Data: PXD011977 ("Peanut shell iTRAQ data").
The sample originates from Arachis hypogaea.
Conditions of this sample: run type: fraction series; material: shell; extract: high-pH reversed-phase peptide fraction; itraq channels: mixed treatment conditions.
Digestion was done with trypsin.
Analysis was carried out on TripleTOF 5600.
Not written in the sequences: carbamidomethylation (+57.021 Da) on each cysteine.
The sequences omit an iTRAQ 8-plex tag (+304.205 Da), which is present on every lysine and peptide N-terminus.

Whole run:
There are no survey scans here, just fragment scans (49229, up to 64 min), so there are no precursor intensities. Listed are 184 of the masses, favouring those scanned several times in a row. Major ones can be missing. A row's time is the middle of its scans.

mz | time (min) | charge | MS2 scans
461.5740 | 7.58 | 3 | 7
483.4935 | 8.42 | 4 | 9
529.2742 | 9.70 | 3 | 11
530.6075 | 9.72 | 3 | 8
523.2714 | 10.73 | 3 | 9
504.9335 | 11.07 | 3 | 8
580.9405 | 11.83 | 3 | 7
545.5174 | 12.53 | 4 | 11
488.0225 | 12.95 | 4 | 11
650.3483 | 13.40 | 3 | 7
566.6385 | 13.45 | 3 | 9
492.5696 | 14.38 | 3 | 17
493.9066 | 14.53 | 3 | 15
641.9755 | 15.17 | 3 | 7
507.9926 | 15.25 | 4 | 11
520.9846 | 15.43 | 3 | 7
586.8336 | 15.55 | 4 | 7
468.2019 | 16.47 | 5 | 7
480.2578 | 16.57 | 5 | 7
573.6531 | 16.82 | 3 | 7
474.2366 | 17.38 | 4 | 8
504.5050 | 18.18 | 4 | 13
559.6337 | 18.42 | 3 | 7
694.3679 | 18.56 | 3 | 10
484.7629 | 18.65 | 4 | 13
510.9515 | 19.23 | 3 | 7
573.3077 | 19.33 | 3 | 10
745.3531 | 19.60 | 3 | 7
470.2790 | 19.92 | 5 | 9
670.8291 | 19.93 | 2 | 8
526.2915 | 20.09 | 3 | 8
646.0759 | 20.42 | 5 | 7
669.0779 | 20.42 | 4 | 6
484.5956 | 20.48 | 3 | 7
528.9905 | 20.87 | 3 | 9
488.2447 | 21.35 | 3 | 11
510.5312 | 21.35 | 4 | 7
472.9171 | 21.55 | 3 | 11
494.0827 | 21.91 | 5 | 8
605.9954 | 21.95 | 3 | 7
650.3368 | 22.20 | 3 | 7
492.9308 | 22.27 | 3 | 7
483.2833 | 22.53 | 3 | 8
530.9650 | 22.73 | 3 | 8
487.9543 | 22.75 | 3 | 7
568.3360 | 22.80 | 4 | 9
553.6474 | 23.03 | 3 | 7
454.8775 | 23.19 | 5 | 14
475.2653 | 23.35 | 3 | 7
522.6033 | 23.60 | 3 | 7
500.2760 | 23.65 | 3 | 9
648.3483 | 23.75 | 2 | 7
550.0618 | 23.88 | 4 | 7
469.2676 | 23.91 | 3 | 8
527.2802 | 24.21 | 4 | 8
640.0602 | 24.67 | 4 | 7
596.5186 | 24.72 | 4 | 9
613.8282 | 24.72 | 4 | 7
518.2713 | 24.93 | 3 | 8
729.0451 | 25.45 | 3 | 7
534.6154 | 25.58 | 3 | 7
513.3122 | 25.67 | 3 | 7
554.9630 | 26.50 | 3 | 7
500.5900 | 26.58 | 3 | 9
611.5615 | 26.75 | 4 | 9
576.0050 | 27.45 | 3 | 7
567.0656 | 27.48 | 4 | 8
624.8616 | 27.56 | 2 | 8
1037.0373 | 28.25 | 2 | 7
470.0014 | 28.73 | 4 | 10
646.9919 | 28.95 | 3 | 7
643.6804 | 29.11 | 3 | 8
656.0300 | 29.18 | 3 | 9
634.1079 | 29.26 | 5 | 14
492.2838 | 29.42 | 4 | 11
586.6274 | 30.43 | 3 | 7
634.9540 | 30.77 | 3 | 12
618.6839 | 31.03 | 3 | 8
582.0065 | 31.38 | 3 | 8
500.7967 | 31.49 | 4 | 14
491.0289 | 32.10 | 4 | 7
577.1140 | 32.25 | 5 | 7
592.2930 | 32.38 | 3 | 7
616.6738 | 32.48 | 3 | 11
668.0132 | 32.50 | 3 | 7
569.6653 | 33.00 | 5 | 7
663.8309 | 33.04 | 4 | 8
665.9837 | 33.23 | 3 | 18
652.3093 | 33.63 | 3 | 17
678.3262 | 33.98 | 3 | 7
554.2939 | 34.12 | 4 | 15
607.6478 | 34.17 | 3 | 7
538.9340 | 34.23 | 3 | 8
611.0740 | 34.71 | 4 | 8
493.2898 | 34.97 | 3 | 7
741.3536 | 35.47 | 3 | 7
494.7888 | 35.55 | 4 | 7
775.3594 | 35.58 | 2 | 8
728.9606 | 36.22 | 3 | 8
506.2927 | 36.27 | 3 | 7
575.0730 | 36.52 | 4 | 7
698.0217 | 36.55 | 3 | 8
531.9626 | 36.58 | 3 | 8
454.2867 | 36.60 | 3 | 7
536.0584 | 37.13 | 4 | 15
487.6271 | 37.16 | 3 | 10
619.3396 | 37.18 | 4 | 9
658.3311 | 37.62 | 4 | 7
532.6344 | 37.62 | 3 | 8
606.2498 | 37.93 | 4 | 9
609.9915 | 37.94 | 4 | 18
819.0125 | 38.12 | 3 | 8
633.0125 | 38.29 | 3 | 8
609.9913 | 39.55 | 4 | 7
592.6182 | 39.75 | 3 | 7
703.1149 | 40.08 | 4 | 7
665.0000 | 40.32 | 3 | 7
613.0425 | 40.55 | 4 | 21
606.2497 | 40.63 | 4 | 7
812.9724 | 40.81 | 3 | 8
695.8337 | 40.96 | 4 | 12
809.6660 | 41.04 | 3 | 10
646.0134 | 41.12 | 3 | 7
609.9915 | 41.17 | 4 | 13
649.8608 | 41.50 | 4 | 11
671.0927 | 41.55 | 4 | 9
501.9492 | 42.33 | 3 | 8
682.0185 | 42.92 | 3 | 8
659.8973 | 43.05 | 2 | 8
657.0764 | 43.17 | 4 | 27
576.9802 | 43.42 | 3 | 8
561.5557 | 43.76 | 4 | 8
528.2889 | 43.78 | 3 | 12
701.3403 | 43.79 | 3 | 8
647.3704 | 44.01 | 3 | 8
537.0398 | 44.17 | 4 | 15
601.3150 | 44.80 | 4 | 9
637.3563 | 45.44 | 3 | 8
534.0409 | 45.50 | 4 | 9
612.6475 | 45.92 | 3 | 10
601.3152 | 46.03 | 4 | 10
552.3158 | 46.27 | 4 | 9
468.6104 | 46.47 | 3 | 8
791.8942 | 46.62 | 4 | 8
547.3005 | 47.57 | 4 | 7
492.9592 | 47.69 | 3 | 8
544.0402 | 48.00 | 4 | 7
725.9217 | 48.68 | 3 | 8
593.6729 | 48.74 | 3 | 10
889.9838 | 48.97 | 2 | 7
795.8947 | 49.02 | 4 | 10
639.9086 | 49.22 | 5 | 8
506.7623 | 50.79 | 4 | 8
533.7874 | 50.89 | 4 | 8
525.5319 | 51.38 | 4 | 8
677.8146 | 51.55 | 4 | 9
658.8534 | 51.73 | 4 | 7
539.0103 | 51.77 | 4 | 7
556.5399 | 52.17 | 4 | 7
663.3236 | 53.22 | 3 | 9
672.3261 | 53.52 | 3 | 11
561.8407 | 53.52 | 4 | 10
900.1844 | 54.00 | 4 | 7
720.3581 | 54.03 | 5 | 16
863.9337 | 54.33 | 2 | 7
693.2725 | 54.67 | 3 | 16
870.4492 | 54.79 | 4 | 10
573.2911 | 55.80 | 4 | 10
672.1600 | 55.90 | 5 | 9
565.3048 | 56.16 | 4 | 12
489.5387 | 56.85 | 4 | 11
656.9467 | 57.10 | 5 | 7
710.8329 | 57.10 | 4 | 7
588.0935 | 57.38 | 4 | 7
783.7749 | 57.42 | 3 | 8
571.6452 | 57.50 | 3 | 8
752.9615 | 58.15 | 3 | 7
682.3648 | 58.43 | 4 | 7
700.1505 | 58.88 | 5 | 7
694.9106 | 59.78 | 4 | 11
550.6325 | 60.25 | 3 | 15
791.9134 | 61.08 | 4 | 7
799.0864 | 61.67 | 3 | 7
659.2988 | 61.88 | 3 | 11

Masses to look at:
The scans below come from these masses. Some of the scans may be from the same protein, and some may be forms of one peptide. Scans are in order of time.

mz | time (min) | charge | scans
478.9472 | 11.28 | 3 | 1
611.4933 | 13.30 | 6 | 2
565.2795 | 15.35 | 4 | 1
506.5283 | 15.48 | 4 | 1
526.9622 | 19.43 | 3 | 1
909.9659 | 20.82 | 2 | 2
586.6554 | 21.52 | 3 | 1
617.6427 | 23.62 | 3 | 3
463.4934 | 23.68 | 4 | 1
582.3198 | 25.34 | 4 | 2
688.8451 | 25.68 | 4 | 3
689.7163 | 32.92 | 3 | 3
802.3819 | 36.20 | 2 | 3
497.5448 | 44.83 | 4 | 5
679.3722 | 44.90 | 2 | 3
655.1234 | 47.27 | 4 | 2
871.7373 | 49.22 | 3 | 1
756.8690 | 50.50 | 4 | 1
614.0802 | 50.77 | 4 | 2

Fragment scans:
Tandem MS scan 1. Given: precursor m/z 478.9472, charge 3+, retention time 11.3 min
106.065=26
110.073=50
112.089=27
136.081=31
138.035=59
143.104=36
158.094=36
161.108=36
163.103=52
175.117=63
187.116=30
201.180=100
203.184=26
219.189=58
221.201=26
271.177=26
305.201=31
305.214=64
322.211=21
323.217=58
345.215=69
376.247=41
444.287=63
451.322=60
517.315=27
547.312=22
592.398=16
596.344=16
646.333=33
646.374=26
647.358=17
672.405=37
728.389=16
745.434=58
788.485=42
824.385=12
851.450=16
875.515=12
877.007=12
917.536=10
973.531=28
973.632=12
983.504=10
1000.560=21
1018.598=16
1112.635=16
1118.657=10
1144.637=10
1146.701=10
Peptide candidates:
  RIDVETQLR picked at isotope +1	secure
From: Cell division cycle 5-like protein (Ahy_A02g007677, A0A445EDG4)
Fragment ions:
112.089 → R-NH3 immonium
158.094 → y1-NH3
175.117 → y1
271.177 → y2-NH3
305.214 → tag ion
345.215 → b3²⁺
517.315 → y4
646.333 → y5
672.405 → b3-NH3
728.389 → y6-NH3
745.434 → y6
788.485 → b4
917.536 → b5
973.531 → y8
1000.560 → b6-H2O
1018.598 → b6

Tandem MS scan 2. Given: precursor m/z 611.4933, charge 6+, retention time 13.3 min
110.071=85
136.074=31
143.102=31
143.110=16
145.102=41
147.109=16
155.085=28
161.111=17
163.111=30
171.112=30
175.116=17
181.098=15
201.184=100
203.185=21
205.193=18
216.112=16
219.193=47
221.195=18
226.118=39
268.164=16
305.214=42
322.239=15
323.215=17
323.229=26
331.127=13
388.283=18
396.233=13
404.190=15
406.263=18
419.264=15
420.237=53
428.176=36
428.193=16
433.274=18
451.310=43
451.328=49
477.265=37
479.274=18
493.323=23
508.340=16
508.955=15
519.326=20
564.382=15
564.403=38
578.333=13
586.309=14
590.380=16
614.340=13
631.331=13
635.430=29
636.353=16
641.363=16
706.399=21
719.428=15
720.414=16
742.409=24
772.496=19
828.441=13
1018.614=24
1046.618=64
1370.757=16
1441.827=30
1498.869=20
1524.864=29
Peptide candidates:
  DGHKPGLQTVPTNDPQVQDAANHAIK	secure
From: Cysteine proteinase inhibitor (Ahy_A08g040602, A0A445C0E0)
Fragment ions:
110.071 → H immonium
268.164 → int PGL
305.214 → tag ion
331.127 → int TND
420.237 → b1
428.176 → int PTND
451.310 → y1
477.265 → b2
479.274 → y6²⁺
564.403 → y2
586.309 → a3
614.340 → b3
635.430 → y3
636.353 → y9²⁺
772.496 → y4
1018.614 → a4
1046.618 → b4
1370.757 → y10
1441.827 → b8
1498.869 → y11
1524.864 → b9-H2O

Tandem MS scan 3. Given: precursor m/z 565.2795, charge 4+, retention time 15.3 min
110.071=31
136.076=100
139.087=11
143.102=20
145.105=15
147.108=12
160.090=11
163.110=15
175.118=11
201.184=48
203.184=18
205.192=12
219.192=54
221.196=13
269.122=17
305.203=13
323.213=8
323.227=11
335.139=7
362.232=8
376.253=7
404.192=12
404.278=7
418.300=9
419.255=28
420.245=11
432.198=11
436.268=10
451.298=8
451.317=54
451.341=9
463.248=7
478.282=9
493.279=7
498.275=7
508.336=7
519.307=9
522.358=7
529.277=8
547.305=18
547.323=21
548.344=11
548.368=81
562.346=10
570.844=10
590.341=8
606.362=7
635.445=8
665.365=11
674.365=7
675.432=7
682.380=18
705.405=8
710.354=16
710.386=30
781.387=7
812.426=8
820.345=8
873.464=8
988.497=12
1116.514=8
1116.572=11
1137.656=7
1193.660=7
Peptide candidates:
  NQYYDQPGNYYPK	secure
From: Glycine-rich protein (Ahy_A05g025637, A0A445D967)
Fragment ions:
136.076 → Y immonium
269.122 → int PGN
335.139 → int GNY
419.255 → b1
451.317 → y1
519.307 → a2
547.305 → b2
548.368 → y2
682.380 → a3
710.386 → b3
873.464 → b4
988.497 → b5
1116.514 → b6

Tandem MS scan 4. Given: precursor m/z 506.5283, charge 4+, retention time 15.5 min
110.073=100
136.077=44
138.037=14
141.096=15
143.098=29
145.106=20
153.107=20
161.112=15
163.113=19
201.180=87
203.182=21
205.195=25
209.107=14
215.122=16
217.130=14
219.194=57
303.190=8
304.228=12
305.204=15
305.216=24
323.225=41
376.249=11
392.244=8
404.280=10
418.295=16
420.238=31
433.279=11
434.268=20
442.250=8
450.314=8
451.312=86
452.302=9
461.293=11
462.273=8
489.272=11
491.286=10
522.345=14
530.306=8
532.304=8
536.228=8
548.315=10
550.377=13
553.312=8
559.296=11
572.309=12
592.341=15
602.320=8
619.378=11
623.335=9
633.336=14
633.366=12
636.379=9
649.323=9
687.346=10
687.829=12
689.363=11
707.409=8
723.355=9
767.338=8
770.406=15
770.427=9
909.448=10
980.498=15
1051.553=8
Peptide candidates:
  DSLSMAAHAGEVVK	secure
From: phosphoribosylformylglycinamidine synthase (Ahy_A08g040231, A0A445BYL8)
Fragment ions:
110.073 → H immonium
305.216 → tag ion
392.244 → a1
420.238 → b1
451.312 → y1
489.272 → b2-H2O
550.377 → y2
559.296 → b8²⁺
592.341 → a3
623.335 → b10²⁺
687.829 → b11²⁺
689.363 → b4-H2O
707.409 → b4
909.448 → b6
980.498 → b7

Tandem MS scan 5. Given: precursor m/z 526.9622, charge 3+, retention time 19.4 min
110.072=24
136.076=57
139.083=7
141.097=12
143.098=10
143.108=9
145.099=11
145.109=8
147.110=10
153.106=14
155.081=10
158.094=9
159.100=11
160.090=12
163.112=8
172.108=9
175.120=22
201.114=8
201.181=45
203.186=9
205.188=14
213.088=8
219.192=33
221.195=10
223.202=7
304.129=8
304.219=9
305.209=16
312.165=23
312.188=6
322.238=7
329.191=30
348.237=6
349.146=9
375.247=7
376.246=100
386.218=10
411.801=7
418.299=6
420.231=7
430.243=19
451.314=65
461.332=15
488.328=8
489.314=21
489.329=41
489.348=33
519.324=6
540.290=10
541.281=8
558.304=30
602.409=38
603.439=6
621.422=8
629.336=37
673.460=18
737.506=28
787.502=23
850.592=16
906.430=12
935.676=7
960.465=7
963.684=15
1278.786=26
Peptide candidates:
  ALLANYAQTPGR	secure
From: Cell division cycle 5-like protein (Ahy_A02g007677, A0A445EDG4)
Fragment ions:
136.076 → Y immonium
155.081 → int PG
158.094 → y1-NH3
175.120 → y1
305.209 → tag ion
312.165 → y3-NH3
329.191 → y3
349.146 → int ANY
376.246 → b1
430.243 → y4
461.332 → a2
489.329 → b2
540.290 → y5-H2O
541.281 → y5-NH3
558.304 → y5
602.409 → b3
629.336 → y6
673.460 → b4
787.502 → b5
906.430 → y8
960.465 → y9-NH3

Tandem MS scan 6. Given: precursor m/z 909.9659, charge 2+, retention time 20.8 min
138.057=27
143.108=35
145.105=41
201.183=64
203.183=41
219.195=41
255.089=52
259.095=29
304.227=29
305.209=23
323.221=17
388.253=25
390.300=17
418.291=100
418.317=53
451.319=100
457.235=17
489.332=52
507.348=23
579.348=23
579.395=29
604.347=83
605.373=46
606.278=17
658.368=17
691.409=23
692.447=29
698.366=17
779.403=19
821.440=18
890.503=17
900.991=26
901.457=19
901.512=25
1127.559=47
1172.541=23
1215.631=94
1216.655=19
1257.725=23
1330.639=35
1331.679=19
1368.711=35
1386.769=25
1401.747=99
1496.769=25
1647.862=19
Peptide candidates: none found

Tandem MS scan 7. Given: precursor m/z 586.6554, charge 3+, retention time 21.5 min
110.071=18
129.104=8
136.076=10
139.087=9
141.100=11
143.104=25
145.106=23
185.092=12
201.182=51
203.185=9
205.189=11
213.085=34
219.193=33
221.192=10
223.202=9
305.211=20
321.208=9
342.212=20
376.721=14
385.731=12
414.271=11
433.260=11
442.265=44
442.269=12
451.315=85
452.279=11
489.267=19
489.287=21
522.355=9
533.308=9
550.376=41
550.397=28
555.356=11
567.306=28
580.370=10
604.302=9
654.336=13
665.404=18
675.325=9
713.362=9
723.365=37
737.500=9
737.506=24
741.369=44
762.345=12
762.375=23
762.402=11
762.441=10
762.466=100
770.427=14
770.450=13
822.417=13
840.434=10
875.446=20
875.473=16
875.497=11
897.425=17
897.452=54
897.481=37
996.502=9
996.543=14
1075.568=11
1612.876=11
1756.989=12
Peptide candidates:
  HLQSILSADGGLSR	secure
From: glycine--tRNA ligase (Ahy_A04g017085, A0A445D9W9)
Fragment ions:
110.071 → H immonium
305.211 → tag ion
342.212 → b3²⁺
376.721 → b4-H2O²⁺
385.731 → b4²⁺
414.271 → a1
433.260 → b5-H2O²⁺
442.269 → b1
489.287 → y5
533.308 → b7-H2O²⁺
555.356 → b2
604.302 → y6
665.404 → b3-H2O
675.325 → y7
762.375 → y8
770.450 → b4
875.446 → y9
1075.568 → y11
Probably co-isolated: FDSSVGVPDVK/3 at m/z 586.67, with y1 451.315, b2 567.306, b3 654.336, b4 741.369, y4 762.466, b5 840.434, b6 897.452, b7 996.543

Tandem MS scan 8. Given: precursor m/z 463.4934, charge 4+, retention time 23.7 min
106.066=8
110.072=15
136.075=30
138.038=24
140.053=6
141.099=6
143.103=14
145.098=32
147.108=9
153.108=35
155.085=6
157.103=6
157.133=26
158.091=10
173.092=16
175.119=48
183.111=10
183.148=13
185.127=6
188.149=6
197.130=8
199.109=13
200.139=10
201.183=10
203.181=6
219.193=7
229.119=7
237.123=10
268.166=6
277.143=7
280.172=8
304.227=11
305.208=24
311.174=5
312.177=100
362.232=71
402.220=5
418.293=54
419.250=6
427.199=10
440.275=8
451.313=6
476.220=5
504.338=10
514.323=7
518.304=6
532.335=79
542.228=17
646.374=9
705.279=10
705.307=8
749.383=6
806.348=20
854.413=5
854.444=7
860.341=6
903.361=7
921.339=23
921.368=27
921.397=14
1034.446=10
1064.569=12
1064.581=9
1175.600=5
Peptide candidates:
  LNITAIDTYDDHR	secure
From: 3-phosphoshikimate 1-carboxyvinyltransferase (Ahy_A02g006334, A0A445E9D3)
Fragment ions:
110.072 → H immonium
136.075 → Y immonium
145.098 → int TA-CO
155.085 → int TA-H2O
157.133 → int AI-CO
158.091 → y1-NH3
173.092 → int TA
175.119 → y1
185.127 → int AI
229.119 → int ID
305.208 → tag ion
312.177 → y2
418.293 → b1
427.199 → y3
504.338 → a2
514.323 → b2-H2O
532.335 → b2
542.228 → y4
705.307 → y5
806.348 → y6
903.361 → y7-H2O
921.368 → y7
1034.446 → y8

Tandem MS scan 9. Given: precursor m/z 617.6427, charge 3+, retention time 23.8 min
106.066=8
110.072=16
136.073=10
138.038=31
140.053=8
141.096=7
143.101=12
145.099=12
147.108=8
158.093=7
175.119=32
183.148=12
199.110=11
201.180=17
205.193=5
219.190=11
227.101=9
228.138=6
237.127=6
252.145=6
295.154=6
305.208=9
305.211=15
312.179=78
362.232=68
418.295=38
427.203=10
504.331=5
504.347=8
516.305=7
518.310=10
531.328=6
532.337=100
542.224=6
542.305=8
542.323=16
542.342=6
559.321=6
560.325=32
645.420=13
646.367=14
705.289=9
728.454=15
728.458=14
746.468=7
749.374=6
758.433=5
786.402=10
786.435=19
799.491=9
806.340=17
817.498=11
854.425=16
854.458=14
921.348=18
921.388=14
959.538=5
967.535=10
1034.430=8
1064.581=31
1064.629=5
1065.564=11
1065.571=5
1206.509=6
The same neutral mass as scan 8, in a different charge state and at about the same time. The peaks in common include that scan's b2, y1, y2, y3, y4, y6, y7 and y8.
Peptide candidates:
  LNITAIDTYDDHR	secure
From: 3-phosphoshikimate 1-carboxyvinyltransferase (Ahy_A02g006334, A0A445E9D3)
Fragment ions:
110.072 → H immonium
136.073 → Y immonium
158.093 → y1-NH3
175.119 → y1
228.138 → int NI
295.154 → y2-NH3
305.211 → tag ion
312.179 → y2
418.295 → b1
427.203 → y3
504.347 → a2
532.337 → b2
542.224 → y4
645.420 → b3
705.289 → y5
728.458 → b4-H2O
746.468 → b4
799.491 → b5-H2O
806.340 → y6
817.498 → b5
921.388 → y7
1034.430 → y8
1206.509 → y10

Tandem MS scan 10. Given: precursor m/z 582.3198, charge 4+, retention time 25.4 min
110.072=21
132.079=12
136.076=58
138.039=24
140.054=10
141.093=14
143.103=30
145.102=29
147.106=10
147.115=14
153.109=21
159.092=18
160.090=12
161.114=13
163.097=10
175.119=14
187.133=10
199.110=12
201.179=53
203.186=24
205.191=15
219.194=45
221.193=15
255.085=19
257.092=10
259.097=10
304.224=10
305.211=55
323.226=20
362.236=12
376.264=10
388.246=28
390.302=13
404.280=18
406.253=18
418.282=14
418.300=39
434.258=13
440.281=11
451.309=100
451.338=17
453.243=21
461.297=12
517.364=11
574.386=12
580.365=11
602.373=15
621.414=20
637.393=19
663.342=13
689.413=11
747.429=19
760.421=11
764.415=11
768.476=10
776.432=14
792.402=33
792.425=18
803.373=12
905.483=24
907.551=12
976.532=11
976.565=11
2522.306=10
Peptide candidates:
  IVDGSEFDEFKK	secure
From: methylcrotonoyl-CoA carboxylase (Ahy_B10g103347, A0A444X3D6)
Fragment ions:
305.211 → tag ion
390.302 → a1
418.300 → b1
451.309 → y1
453.243 → y10⁴⁺
517.364 → b2
580.365 → y4²⁺
689.413 → b4
776.432 → b5
905.483 → b6

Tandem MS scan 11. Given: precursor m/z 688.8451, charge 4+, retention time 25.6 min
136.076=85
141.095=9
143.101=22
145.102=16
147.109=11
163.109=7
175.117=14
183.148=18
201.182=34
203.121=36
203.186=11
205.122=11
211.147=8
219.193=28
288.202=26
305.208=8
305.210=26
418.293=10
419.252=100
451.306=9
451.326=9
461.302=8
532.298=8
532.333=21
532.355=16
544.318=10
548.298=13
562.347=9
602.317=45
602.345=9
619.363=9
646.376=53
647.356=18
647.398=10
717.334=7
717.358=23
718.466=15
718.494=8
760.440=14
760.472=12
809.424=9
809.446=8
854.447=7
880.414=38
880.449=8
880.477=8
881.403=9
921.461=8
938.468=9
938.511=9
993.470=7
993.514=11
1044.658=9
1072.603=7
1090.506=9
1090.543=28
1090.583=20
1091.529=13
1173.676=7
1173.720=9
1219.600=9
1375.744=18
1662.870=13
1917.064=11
Peptide candidates:
  NINYEYKEPLYDANELR	secure
From: methylcrotonoyl-CoA carboxylase (Ahy_B10g103347, A0A444X3D6)
Fragment ions:
136.076 → Y immonium
175.117 → y1
183.148 → int PL-CO
211.147 → int PL
288.202 → y2
305.210 → tag ion
419.252 → b1
532.333 → b2
562.347 → int KE
602.317 → y5
646.376 → b3
717.358 → y6
809.446 → b4
854.447 → int EYKE
880.414 → y7
880.477 → b9²⁺
881.403 → y7+i
921.461 → b5-NH3
938.468 → b5
993.514 → y8
1090.543 → y9
1091.529 → y9+i
1219.600 → y10
1662.870 → b8

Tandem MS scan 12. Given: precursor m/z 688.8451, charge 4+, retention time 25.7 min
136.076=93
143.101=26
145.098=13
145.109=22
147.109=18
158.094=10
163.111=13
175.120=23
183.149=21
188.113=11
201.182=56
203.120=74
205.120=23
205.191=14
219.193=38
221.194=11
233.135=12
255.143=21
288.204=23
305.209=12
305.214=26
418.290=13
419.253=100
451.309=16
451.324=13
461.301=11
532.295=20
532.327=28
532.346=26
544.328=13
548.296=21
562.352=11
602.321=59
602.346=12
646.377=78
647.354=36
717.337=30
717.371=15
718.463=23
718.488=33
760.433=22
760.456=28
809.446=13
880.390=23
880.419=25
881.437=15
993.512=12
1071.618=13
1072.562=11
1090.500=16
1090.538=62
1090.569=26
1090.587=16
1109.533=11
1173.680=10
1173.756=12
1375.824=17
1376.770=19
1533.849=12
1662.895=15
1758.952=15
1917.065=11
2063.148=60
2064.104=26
The same precursor as scan 11 and at about the same time. The peaks in common include that scan's b4, b8, y1, y2, y5, y7, y8 and y9.
Peptide candidates:
  NINYEYKEPLYDANELR	secure
From: methylcrotonoyl-CoA carboxylase (Ahy_B10g103347, A0A444X3D6)
Fragment ions:
136.076 → Y immonium
158.094 → y1-NH3
175.120 → y1
288.204 → y2
305.214 → tag ion
419.253 → b1
532.346 → b2
602.321 → y5
646.377 → b3
717.337 → y6
809.446 → b4
880.419 → y7
881.437 → y7+i
993.512 → y8
1072.562 → y9-H2O
1090.538 → y9
1533.849 → b7
1662.895 → b8

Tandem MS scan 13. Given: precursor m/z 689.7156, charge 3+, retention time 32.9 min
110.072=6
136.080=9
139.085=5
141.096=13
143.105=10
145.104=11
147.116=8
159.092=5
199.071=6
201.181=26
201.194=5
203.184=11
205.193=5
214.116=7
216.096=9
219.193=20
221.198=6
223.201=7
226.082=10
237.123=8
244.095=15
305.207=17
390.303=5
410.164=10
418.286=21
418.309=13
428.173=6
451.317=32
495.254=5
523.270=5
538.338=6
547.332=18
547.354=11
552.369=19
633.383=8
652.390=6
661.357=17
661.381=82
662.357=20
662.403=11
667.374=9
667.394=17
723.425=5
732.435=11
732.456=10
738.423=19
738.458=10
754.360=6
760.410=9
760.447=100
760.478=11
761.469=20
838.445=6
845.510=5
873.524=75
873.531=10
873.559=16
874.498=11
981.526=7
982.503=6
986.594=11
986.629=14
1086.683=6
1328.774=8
Peptide candidates:
  LENVLIVN[Deamidated]EADTK	uncertain
  LENVLIVNEADTK picked at isotope +1	uncertain
The 1 Da shift has two readings: isotope or deamidation.
From: Xaa-Pro aminopeptidase P (Ahy_B05g079414, A0A444Z9S5)
Fragment ions, taking the likeliest candidate:
305.207 → tag ion
390.303 → a1
418.286 → b1
451.317 → y1
547.332 → b2
552.369 → y2
633.383 → a3
661.381 → b3
667.394 → y3
732.456 → a4
738.423 → y4
760.447 → b4
873.531 → b5
982.503 → y6
986.629 → b6

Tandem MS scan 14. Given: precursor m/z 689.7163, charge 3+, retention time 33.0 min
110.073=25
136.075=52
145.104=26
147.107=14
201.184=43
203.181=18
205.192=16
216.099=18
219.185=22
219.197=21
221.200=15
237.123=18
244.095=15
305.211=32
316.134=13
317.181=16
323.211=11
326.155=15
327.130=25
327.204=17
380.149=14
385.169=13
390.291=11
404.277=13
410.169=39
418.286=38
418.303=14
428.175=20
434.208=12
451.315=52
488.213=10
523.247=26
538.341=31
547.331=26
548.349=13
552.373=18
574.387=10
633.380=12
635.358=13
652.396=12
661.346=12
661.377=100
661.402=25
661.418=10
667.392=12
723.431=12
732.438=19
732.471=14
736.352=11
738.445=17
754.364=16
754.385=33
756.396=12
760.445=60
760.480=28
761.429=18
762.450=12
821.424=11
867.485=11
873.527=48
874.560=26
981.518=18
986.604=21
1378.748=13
Peptide candidates:
  LENVLIVNEADTK picked at isotope +1	favoured
  LENVLIVN[Deamidated]EADTK	outside chance
From: Xaa-Pro aminopeptidase P (Ahy_B05g079414, A0A444Z9S5)
Fragment ions, taking the likeliest candidate:
305.211 → tag ion
327.204 → int NVL
390.291 → a1
418.303 → b1
451.315 → y1
547.331 → b2
552.373 → y2
633.380 → a3
661.377 → b3
667.392 → y3
738.445 → y4
760.445 → b4
867.485 → y5
873.527 → b5
981.518 → y6
986.604 → b6

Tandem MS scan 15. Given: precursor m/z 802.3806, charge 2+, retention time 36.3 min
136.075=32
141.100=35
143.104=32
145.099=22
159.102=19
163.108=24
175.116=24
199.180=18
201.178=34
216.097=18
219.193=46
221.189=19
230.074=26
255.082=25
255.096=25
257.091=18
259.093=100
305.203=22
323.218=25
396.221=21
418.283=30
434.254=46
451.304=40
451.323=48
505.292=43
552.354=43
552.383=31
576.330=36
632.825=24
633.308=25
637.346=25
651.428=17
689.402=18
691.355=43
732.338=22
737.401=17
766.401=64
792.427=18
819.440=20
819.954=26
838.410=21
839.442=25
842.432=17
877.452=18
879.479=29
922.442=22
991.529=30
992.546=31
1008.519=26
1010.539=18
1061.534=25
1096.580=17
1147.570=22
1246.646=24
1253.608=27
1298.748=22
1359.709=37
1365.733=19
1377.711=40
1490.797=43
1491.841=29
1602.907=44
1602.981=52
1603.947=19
Peptide candidates: unassigned

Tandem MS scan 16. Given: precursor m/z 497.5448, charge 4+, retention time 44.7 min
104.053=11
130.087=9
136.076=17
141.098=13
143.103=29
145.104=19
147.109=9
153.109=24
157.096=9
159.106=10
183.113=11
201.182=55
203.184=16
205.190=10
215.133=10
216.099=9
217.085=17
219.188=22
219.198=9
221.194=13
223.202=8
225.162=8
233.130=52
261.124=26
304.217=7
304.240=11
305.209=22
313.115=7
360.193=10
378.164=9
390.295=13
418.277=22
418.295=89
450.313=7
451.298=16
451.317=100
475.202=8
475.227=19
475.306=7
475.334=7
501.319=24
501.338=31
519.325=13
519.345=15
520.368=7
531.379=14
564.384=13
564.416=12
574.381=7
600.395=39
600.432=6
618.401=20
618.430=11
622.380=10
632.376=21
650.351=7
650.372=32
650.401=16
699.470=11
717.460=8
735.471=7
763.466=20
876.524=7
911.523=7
Peptide candidates:
  LISVPYVDMTLK	secure
From: 3-phosphoshikimate 1-carboxyvinyltransferase (Ahy_A02g006334, A0A445E9D3)
Fragment ions:
104.053 → M immonium
136.076 → Y immonium
305.209 → tag ion
360.193 → int VPY
378.164 → int YVD
390.295 → a1
418.295 → b1
451.317 → y1
531.379 → b2
564.416 → y2
600.395 → b3-H2O
618.401 → b3
699.470 → b4-H2O
717.460 → b4
911.523 → y5

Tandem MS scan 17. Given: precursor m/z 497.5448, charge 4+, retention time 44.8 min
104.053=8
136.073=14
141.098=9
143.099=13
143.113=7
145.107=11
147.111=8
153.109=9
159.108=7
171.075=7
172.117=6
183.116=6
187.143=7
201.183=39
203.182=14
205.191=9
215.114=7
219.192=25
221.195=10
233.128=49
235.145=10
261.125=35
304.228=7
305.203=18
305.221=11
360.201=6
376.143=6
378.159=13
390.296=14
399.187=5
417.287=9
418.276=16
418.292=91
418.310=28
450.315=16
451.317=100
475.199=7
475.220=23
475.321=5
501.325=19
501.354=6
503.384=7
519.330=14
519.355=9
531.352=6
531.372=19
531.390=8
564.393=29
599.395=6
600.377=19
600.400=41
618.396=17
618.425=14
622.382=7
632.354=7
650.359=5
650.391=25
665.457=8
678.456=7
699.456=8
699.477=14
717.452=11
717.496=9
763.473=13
Same precursor as scan 16 and at about the same time. Recurring here: that scan's b1, b2 and y1.
Peptide candidates:
  LISVPYVDMTLK	secure
From: 3-phosphoshikimate 1-carboxyvinyltransferase (Ahy_A02g006334, A0A445E9D3)
Fragment ions:
104.053 → M immonium
136.073 → Y immonium
378.159 → int YVD
390.296 → a1
418.292 → b1
451.317 → y1
475.220 → int PYVD
503.384 → a2
531.372 → b2
564.393 → y2
600.400 → b3-H2O
618.425 → b3
665.457 → y3
699.477 → b4-H2O
717.496 → b4

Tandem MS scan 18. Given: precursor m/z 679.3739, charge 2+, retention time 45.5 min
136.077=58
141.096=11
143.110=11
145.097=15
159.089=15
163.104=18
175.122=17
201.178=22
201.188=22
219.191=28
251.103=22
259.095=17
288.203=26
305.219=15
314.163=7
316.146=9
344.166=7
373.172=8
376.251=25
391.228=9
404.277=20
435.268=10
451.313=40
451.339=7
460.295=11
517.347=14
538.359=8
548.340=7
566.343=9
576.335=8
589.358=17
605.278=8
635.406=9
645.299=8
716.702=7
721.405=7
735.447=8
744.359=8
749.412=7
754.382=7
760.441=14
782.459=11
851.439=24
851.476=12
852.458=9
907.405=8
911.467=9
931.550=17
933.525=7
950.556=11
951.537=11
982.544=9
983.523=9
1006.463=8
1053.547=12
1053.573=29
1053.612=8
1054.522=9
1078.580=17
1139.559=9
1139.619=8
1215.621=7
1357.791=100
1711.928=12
Peptide candidates:
  AAELAYFLR	secure
From: Photosystem I assembly protein Ycf4 (Ahy_A01g002244, A0A445EQD1)
Fragment ions:
136.077 → Y immonium
175.122 → y1
288.203 → y2
305.219 → tag ion
376.251 → b1
435.268 → y3
548.340 → a3
576.335 → b3
760.441 → b5
782.459 → y6
911.467 → y7
982.544 → y8
1357.791 → parent

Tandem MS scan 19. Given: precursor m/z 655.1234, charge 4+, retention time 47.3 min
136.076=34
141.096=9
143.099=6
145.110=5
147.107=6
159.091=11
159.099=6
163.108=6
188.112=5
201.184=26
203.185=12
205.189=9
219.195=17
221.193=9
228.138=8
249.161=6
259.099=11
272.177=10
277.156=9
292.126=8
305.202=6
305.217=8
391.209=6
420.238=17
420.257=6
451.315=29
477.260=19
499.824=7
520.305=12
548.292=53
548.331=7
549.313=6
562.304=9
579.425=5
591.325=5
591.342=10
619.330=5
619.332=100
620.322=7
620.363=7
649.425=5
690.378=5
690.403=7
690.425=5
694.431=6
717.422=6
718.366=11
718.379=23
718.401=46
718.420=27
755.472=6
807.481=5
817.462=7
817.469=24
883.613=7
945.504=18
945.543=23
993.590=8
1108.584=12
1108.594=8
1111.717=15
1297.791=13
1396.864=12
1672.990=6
Peptide candidates:
  DGAAVVQYLVWLDKK	secure
From: Xaa-Pro aminopeptidase P (Ahy_B05g079414, A0A444Z9S5)
Fragment ions:
136.076 → Y immonium
159.091 → W immonium
249.161 → int YL-CO
277.156 → int YL
292.126 → int QY
420.238 → b1
451.315 → y1
477.260 → b2
499.824 → y3²⁺
520.305 → a3
548.292 → b3
548.331 → int DK
562.304 → int YLVW
591.342 → a4
619.332 → b4
690.403 → a5
690.425 → y6-NH3²⁺
718.401 → b5
755.472 → y7²⁺
817.469 → b6
883.613 → y2
945.543 → b7
1108.594 → b8
1111.717 → y4
1297.791 → y5
1396.864 → y6
1672.990 → y8

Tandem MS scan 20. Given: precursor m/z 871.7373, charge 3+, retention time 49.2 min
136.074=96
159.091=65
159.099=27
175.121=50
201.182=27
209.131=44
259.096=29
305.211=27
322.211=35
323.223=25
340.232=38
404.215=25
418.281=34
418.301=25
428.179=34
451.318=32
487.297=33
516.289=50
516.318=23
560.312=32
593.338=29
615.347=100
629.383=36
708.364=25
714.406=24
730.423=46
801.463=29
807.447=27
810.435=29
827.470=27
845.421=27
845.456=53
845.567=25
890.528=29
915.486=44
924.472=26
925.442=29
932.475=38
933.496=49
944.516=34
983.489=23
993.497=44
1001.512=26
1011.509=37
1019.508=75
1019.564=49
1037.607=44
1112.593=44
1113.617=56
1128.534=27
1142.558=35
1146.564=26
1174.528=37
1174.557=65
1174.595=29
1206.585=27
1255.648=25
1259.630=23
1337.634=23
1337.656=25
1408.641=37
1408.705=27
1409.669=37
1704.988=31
Peptide candidates:
  LYGGN[Deamidated]GGSYYAWSSSELPMLR	probable
From: Cupin type-1 domain-containing protein (Ahy_B08g094160, A0A444Y8A4)
Fragment ions:
136.074 → Y immonium
159.091 → W immonium
175.121 → y1
305.211 → tag ion
418.301 → b1
516.289 → y4
629.383 → y5
810.435 → b5
827.470 → y7-H2O
845.421 → y14²⁺
845.456 → y7
915.486 → y8-NH3
924.472 → b7
932.475 → y8
993.497 → b8-H2O
1001.512 → y9-H2O
1011.509 → b8
1019.508 → y9
1146.564 → a9
1174.557 → b9
1259.630 → y11-NH3
1337.634 → b10
1408.641 → b11

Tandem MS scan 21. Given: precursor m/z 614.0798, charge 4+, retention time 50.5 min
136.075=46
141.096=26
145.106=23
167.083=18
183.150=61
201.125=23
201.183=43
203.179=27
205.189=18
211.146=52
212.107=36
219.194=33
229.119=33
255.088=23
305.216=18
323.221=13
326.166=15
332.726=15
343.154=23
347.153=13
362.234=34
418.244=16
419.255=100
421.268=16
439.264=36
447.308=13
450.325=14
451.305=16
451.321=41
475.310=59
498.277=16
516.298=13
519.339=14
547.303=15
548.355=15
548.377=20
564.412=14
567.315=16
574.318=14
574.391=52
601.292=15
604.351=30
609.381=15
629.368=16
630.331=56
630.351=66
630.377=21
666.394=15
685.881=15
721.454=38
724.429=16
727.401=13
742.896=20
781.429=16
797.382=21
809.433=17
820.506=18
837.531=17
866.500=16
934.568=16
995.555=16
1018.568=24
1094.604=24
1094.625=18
Peptide candidates:
  GIVFVGGFSYADVLDSAK	secure
From: phosphoribosylformylglycinamidine synthase (Ahy_A08g040231, A0A445BYL8)
Fragment ions:
136.075 → Y immonium
305.216 → tag ion
362.234 → b1
419.255 → y5²⁺
447.308 → a2
451.321 → y1
475.310 → b2
574.391 → b3
609.381 → y3
721.454 → b4
724.429 → y4
820.506 → b5
934.568 → b7

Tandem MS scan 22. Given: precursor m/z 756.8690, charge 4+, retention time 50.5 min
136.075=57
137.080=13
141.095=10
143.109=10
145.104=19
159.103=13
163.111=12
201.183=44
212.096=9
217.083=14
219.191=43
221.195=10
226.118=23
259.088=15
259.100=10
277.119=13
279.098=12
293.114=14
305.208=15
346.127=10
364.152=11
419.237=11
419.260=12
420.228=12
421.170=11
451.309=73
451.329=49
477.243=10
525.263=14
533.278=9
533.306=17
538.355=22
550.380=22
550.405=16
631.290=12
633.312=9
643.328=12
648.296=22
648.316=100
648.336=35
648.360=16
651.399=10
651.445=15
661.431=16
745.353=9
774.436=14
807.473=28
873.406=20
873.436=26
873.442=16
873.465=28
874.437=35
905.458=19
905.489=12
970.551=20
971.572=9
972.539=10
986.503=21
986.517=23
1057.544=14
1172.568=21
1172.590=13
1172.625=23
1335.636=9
Peptide candidates:
  NNDPQLADYIESEFLYEQVK picked at isotope +1	probable
From: Ferritin (Ahy_A02g006583, A0A445EA24)
Fragment ions:
136.075 → Y immonium
137.080 → Y immonium+i
305.208 → tag ion
346.127 → int ESE
364.152 → int SEF
419.260 → b1
421.170 → int YEQ
451.309 → y1
477.243 → y5-NH3²⁺
525.263 → int PQLAD
533.306 → b2
550.380 → y2
631.290 → b3-NH3
648.316 → b3
661.431 → y3-NH3
745.353 → b4
807.473 → y4
873.436 → b5
874.437 → b5+i
970.551 → y5
986.517 → b6
1057.544 → b7
1172.590 → b8
1335.636 → b9

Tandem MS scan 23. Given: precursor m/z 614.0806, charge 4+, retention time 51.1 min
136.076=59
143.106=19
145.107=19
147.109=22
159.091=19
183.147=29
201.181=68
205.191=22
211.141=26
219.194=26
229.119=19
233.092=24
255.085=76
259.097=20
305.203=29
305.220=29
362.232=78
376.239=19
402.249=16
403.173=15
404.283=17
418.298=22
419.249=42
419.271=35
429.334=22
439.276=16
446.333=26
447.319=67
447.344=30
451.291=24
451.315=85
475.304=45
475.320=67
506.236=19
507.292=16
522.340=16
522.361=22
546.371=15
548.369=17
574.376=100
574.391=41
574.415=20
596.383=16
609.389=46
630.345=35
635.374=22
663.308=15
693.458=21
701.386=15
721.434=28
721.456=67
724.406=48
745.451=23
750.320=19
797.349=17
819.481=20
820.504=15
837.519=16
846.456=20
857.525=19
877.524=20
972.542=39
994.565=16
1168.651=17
The same precursor as scan 21. The peaks in common include that scan's b1, b2, b3, b4, b5, y1, y3 and y5²⁺.
Peptide candidates:
  GIVFVGGFSYADVLDSAK	secure
From: phosphoribosylformylglycinamidine synthase (Ahy_A08g040231, A0A445BYL8)
Fragment ions:
136.076 → Y immonium
305.203 → y3²⁺
362.232 → b1
419.249 → y5²⁺
447.319 → a2
451.315 → y1
475.320 → b2
522.361 → y2
546.371 → a3
574.391 → b3
609.389 → y3
693.458 → a4
721.456 → b4
724.406 → y4
819.481 → y5-H2O
820.504 → b5
837.519 → y5
877.524 → b6
1168.651 → b9

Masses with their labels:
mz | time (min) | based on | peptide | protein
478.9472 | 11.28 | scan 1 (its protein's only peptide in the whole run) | RIDVETQLR picked at isotope +1 | Cell division cycle 5-like protein (A0A445EDG4) (rests on one peptide)
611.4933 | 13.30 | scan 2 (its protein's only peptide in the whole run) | DGHKPGLQTVPTNDPQVQDAANHAIK | Cysteine proteinase inhibitor (A0A445C0E0) (rests on one peptide)
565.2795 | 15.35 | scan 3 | NQYYDQPGNYYPK | Glycine-rich protein (A0A445D967)
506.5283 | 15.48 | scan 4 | DSLSMAAHAGEVVK | phosphoribosylformylglycinamidine synthase (A0A445BYL8)
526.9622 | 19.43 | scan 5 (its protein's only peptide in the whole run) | ALLANYAQTPGR | Cell division cycle 5-like protein (A0A445EDG4) (rests on one peptide)
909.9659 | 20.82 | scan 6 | no label | -
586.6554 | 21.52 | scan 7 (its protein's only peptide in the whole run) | HLQSILSADGGLSR | glycine--tRNA ligase (A0A445D9W9) (rests on one peptide)
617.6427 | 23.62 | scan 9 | LNITAIDTYDDHR | 3-phosphoshikimate 1-carboxyvinyltransferase (A0A445E9D3)
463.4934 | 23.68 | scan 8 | LNITAIDTYDDHR | 3-phosphoshikimate 1-carboxyvinyltransferase (A0A445E9D3)
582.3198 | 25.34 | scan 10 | IVDGSEFDEFKK | methylcrotonoyl-CoA carboxylase (A0A444X3D6)
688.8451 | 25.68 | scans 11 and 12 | NINYEYKEPLYDANELR | methylcrotonoyl-CoA carboxylase (A0A444X3D6)
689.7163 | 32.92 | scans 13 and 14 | LENVLIVNEADTK picked at isotope +1 (modification uncertain) | Xaa-Pro aminopeptidase P (A0A444Z9S5)
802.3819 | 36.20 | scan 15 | no label | -
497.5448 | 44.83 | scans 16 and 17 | LISVPYVDMTLK | 3-phosphoshikimate 1-carboxyvinyltransferase (A0A445E9D3)
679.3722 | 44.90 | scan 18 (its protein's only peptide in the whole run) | AAELAYFLR | Photosystem I assembly protein Ycf4 (A0A445EQD1) (rests on one peptide)
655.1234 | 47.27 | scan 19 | DGAAVVQYLVWLDKK | Xaa-Pro aminopeptidase P (A0A444Z9S5)
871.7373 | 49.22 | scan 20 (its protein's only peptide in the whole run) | LYGGN[Deamidated]GGSYYAWSSSELPMLR | Cupin type-1 domain-containing protein (A0A444Y8A4) (rests on one peptide)
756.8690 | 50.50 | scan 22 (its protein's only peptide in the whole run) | NNDPQLADYIESEFLYEQVK picked at isotope +1 | Ferritin (A0A445EA24) (rests on one peptide)
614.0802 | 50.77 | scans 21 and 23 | GIVFVGGFSYADVLDSAK | phosphoribosylformylglycinamidine synthase (A0A445BYL8)

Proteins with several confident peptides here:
- Scans 1 and 5: 2 peptides of Cell division cycle 5-like protein (Ahy_A02g007677, A0A445EDG4). These scans cover residues 250-258 and 334-345 of its 989 residues.
- Scans 4, 21 and 23: 2 peptides of phosphoribosylformylglycinamidine synthase (Ahy_A08g040231, A0A445BYL8). These scans cover residues 925-938 and 1226-1243 of its 1448 residues.
- Scans 8, 9, 16 and 17: 2 peptides of 3-phosphoshikimate 1-carboxyvinyltransferase (Ahy_A02g006334, A0A445E9D3). These scans cover residues 286-297 and 474-486 of its 526 residues.
- Scans 10, 11 and 12: 2 peptides of methylcrotonoyl-CoA carboxylase (Ahy_B10g103347, A0A444X3D6). These scans cover residues 324-340 and 360-371 of its 595 residues.
- Scans 13, 14 and 19: 2 peptides of Xaa-Pro aminopeptidase P (Ahy_B05g079414, A0A444Z9S5). These scans cover residues 356-370 and 598-610 of its 679 residues.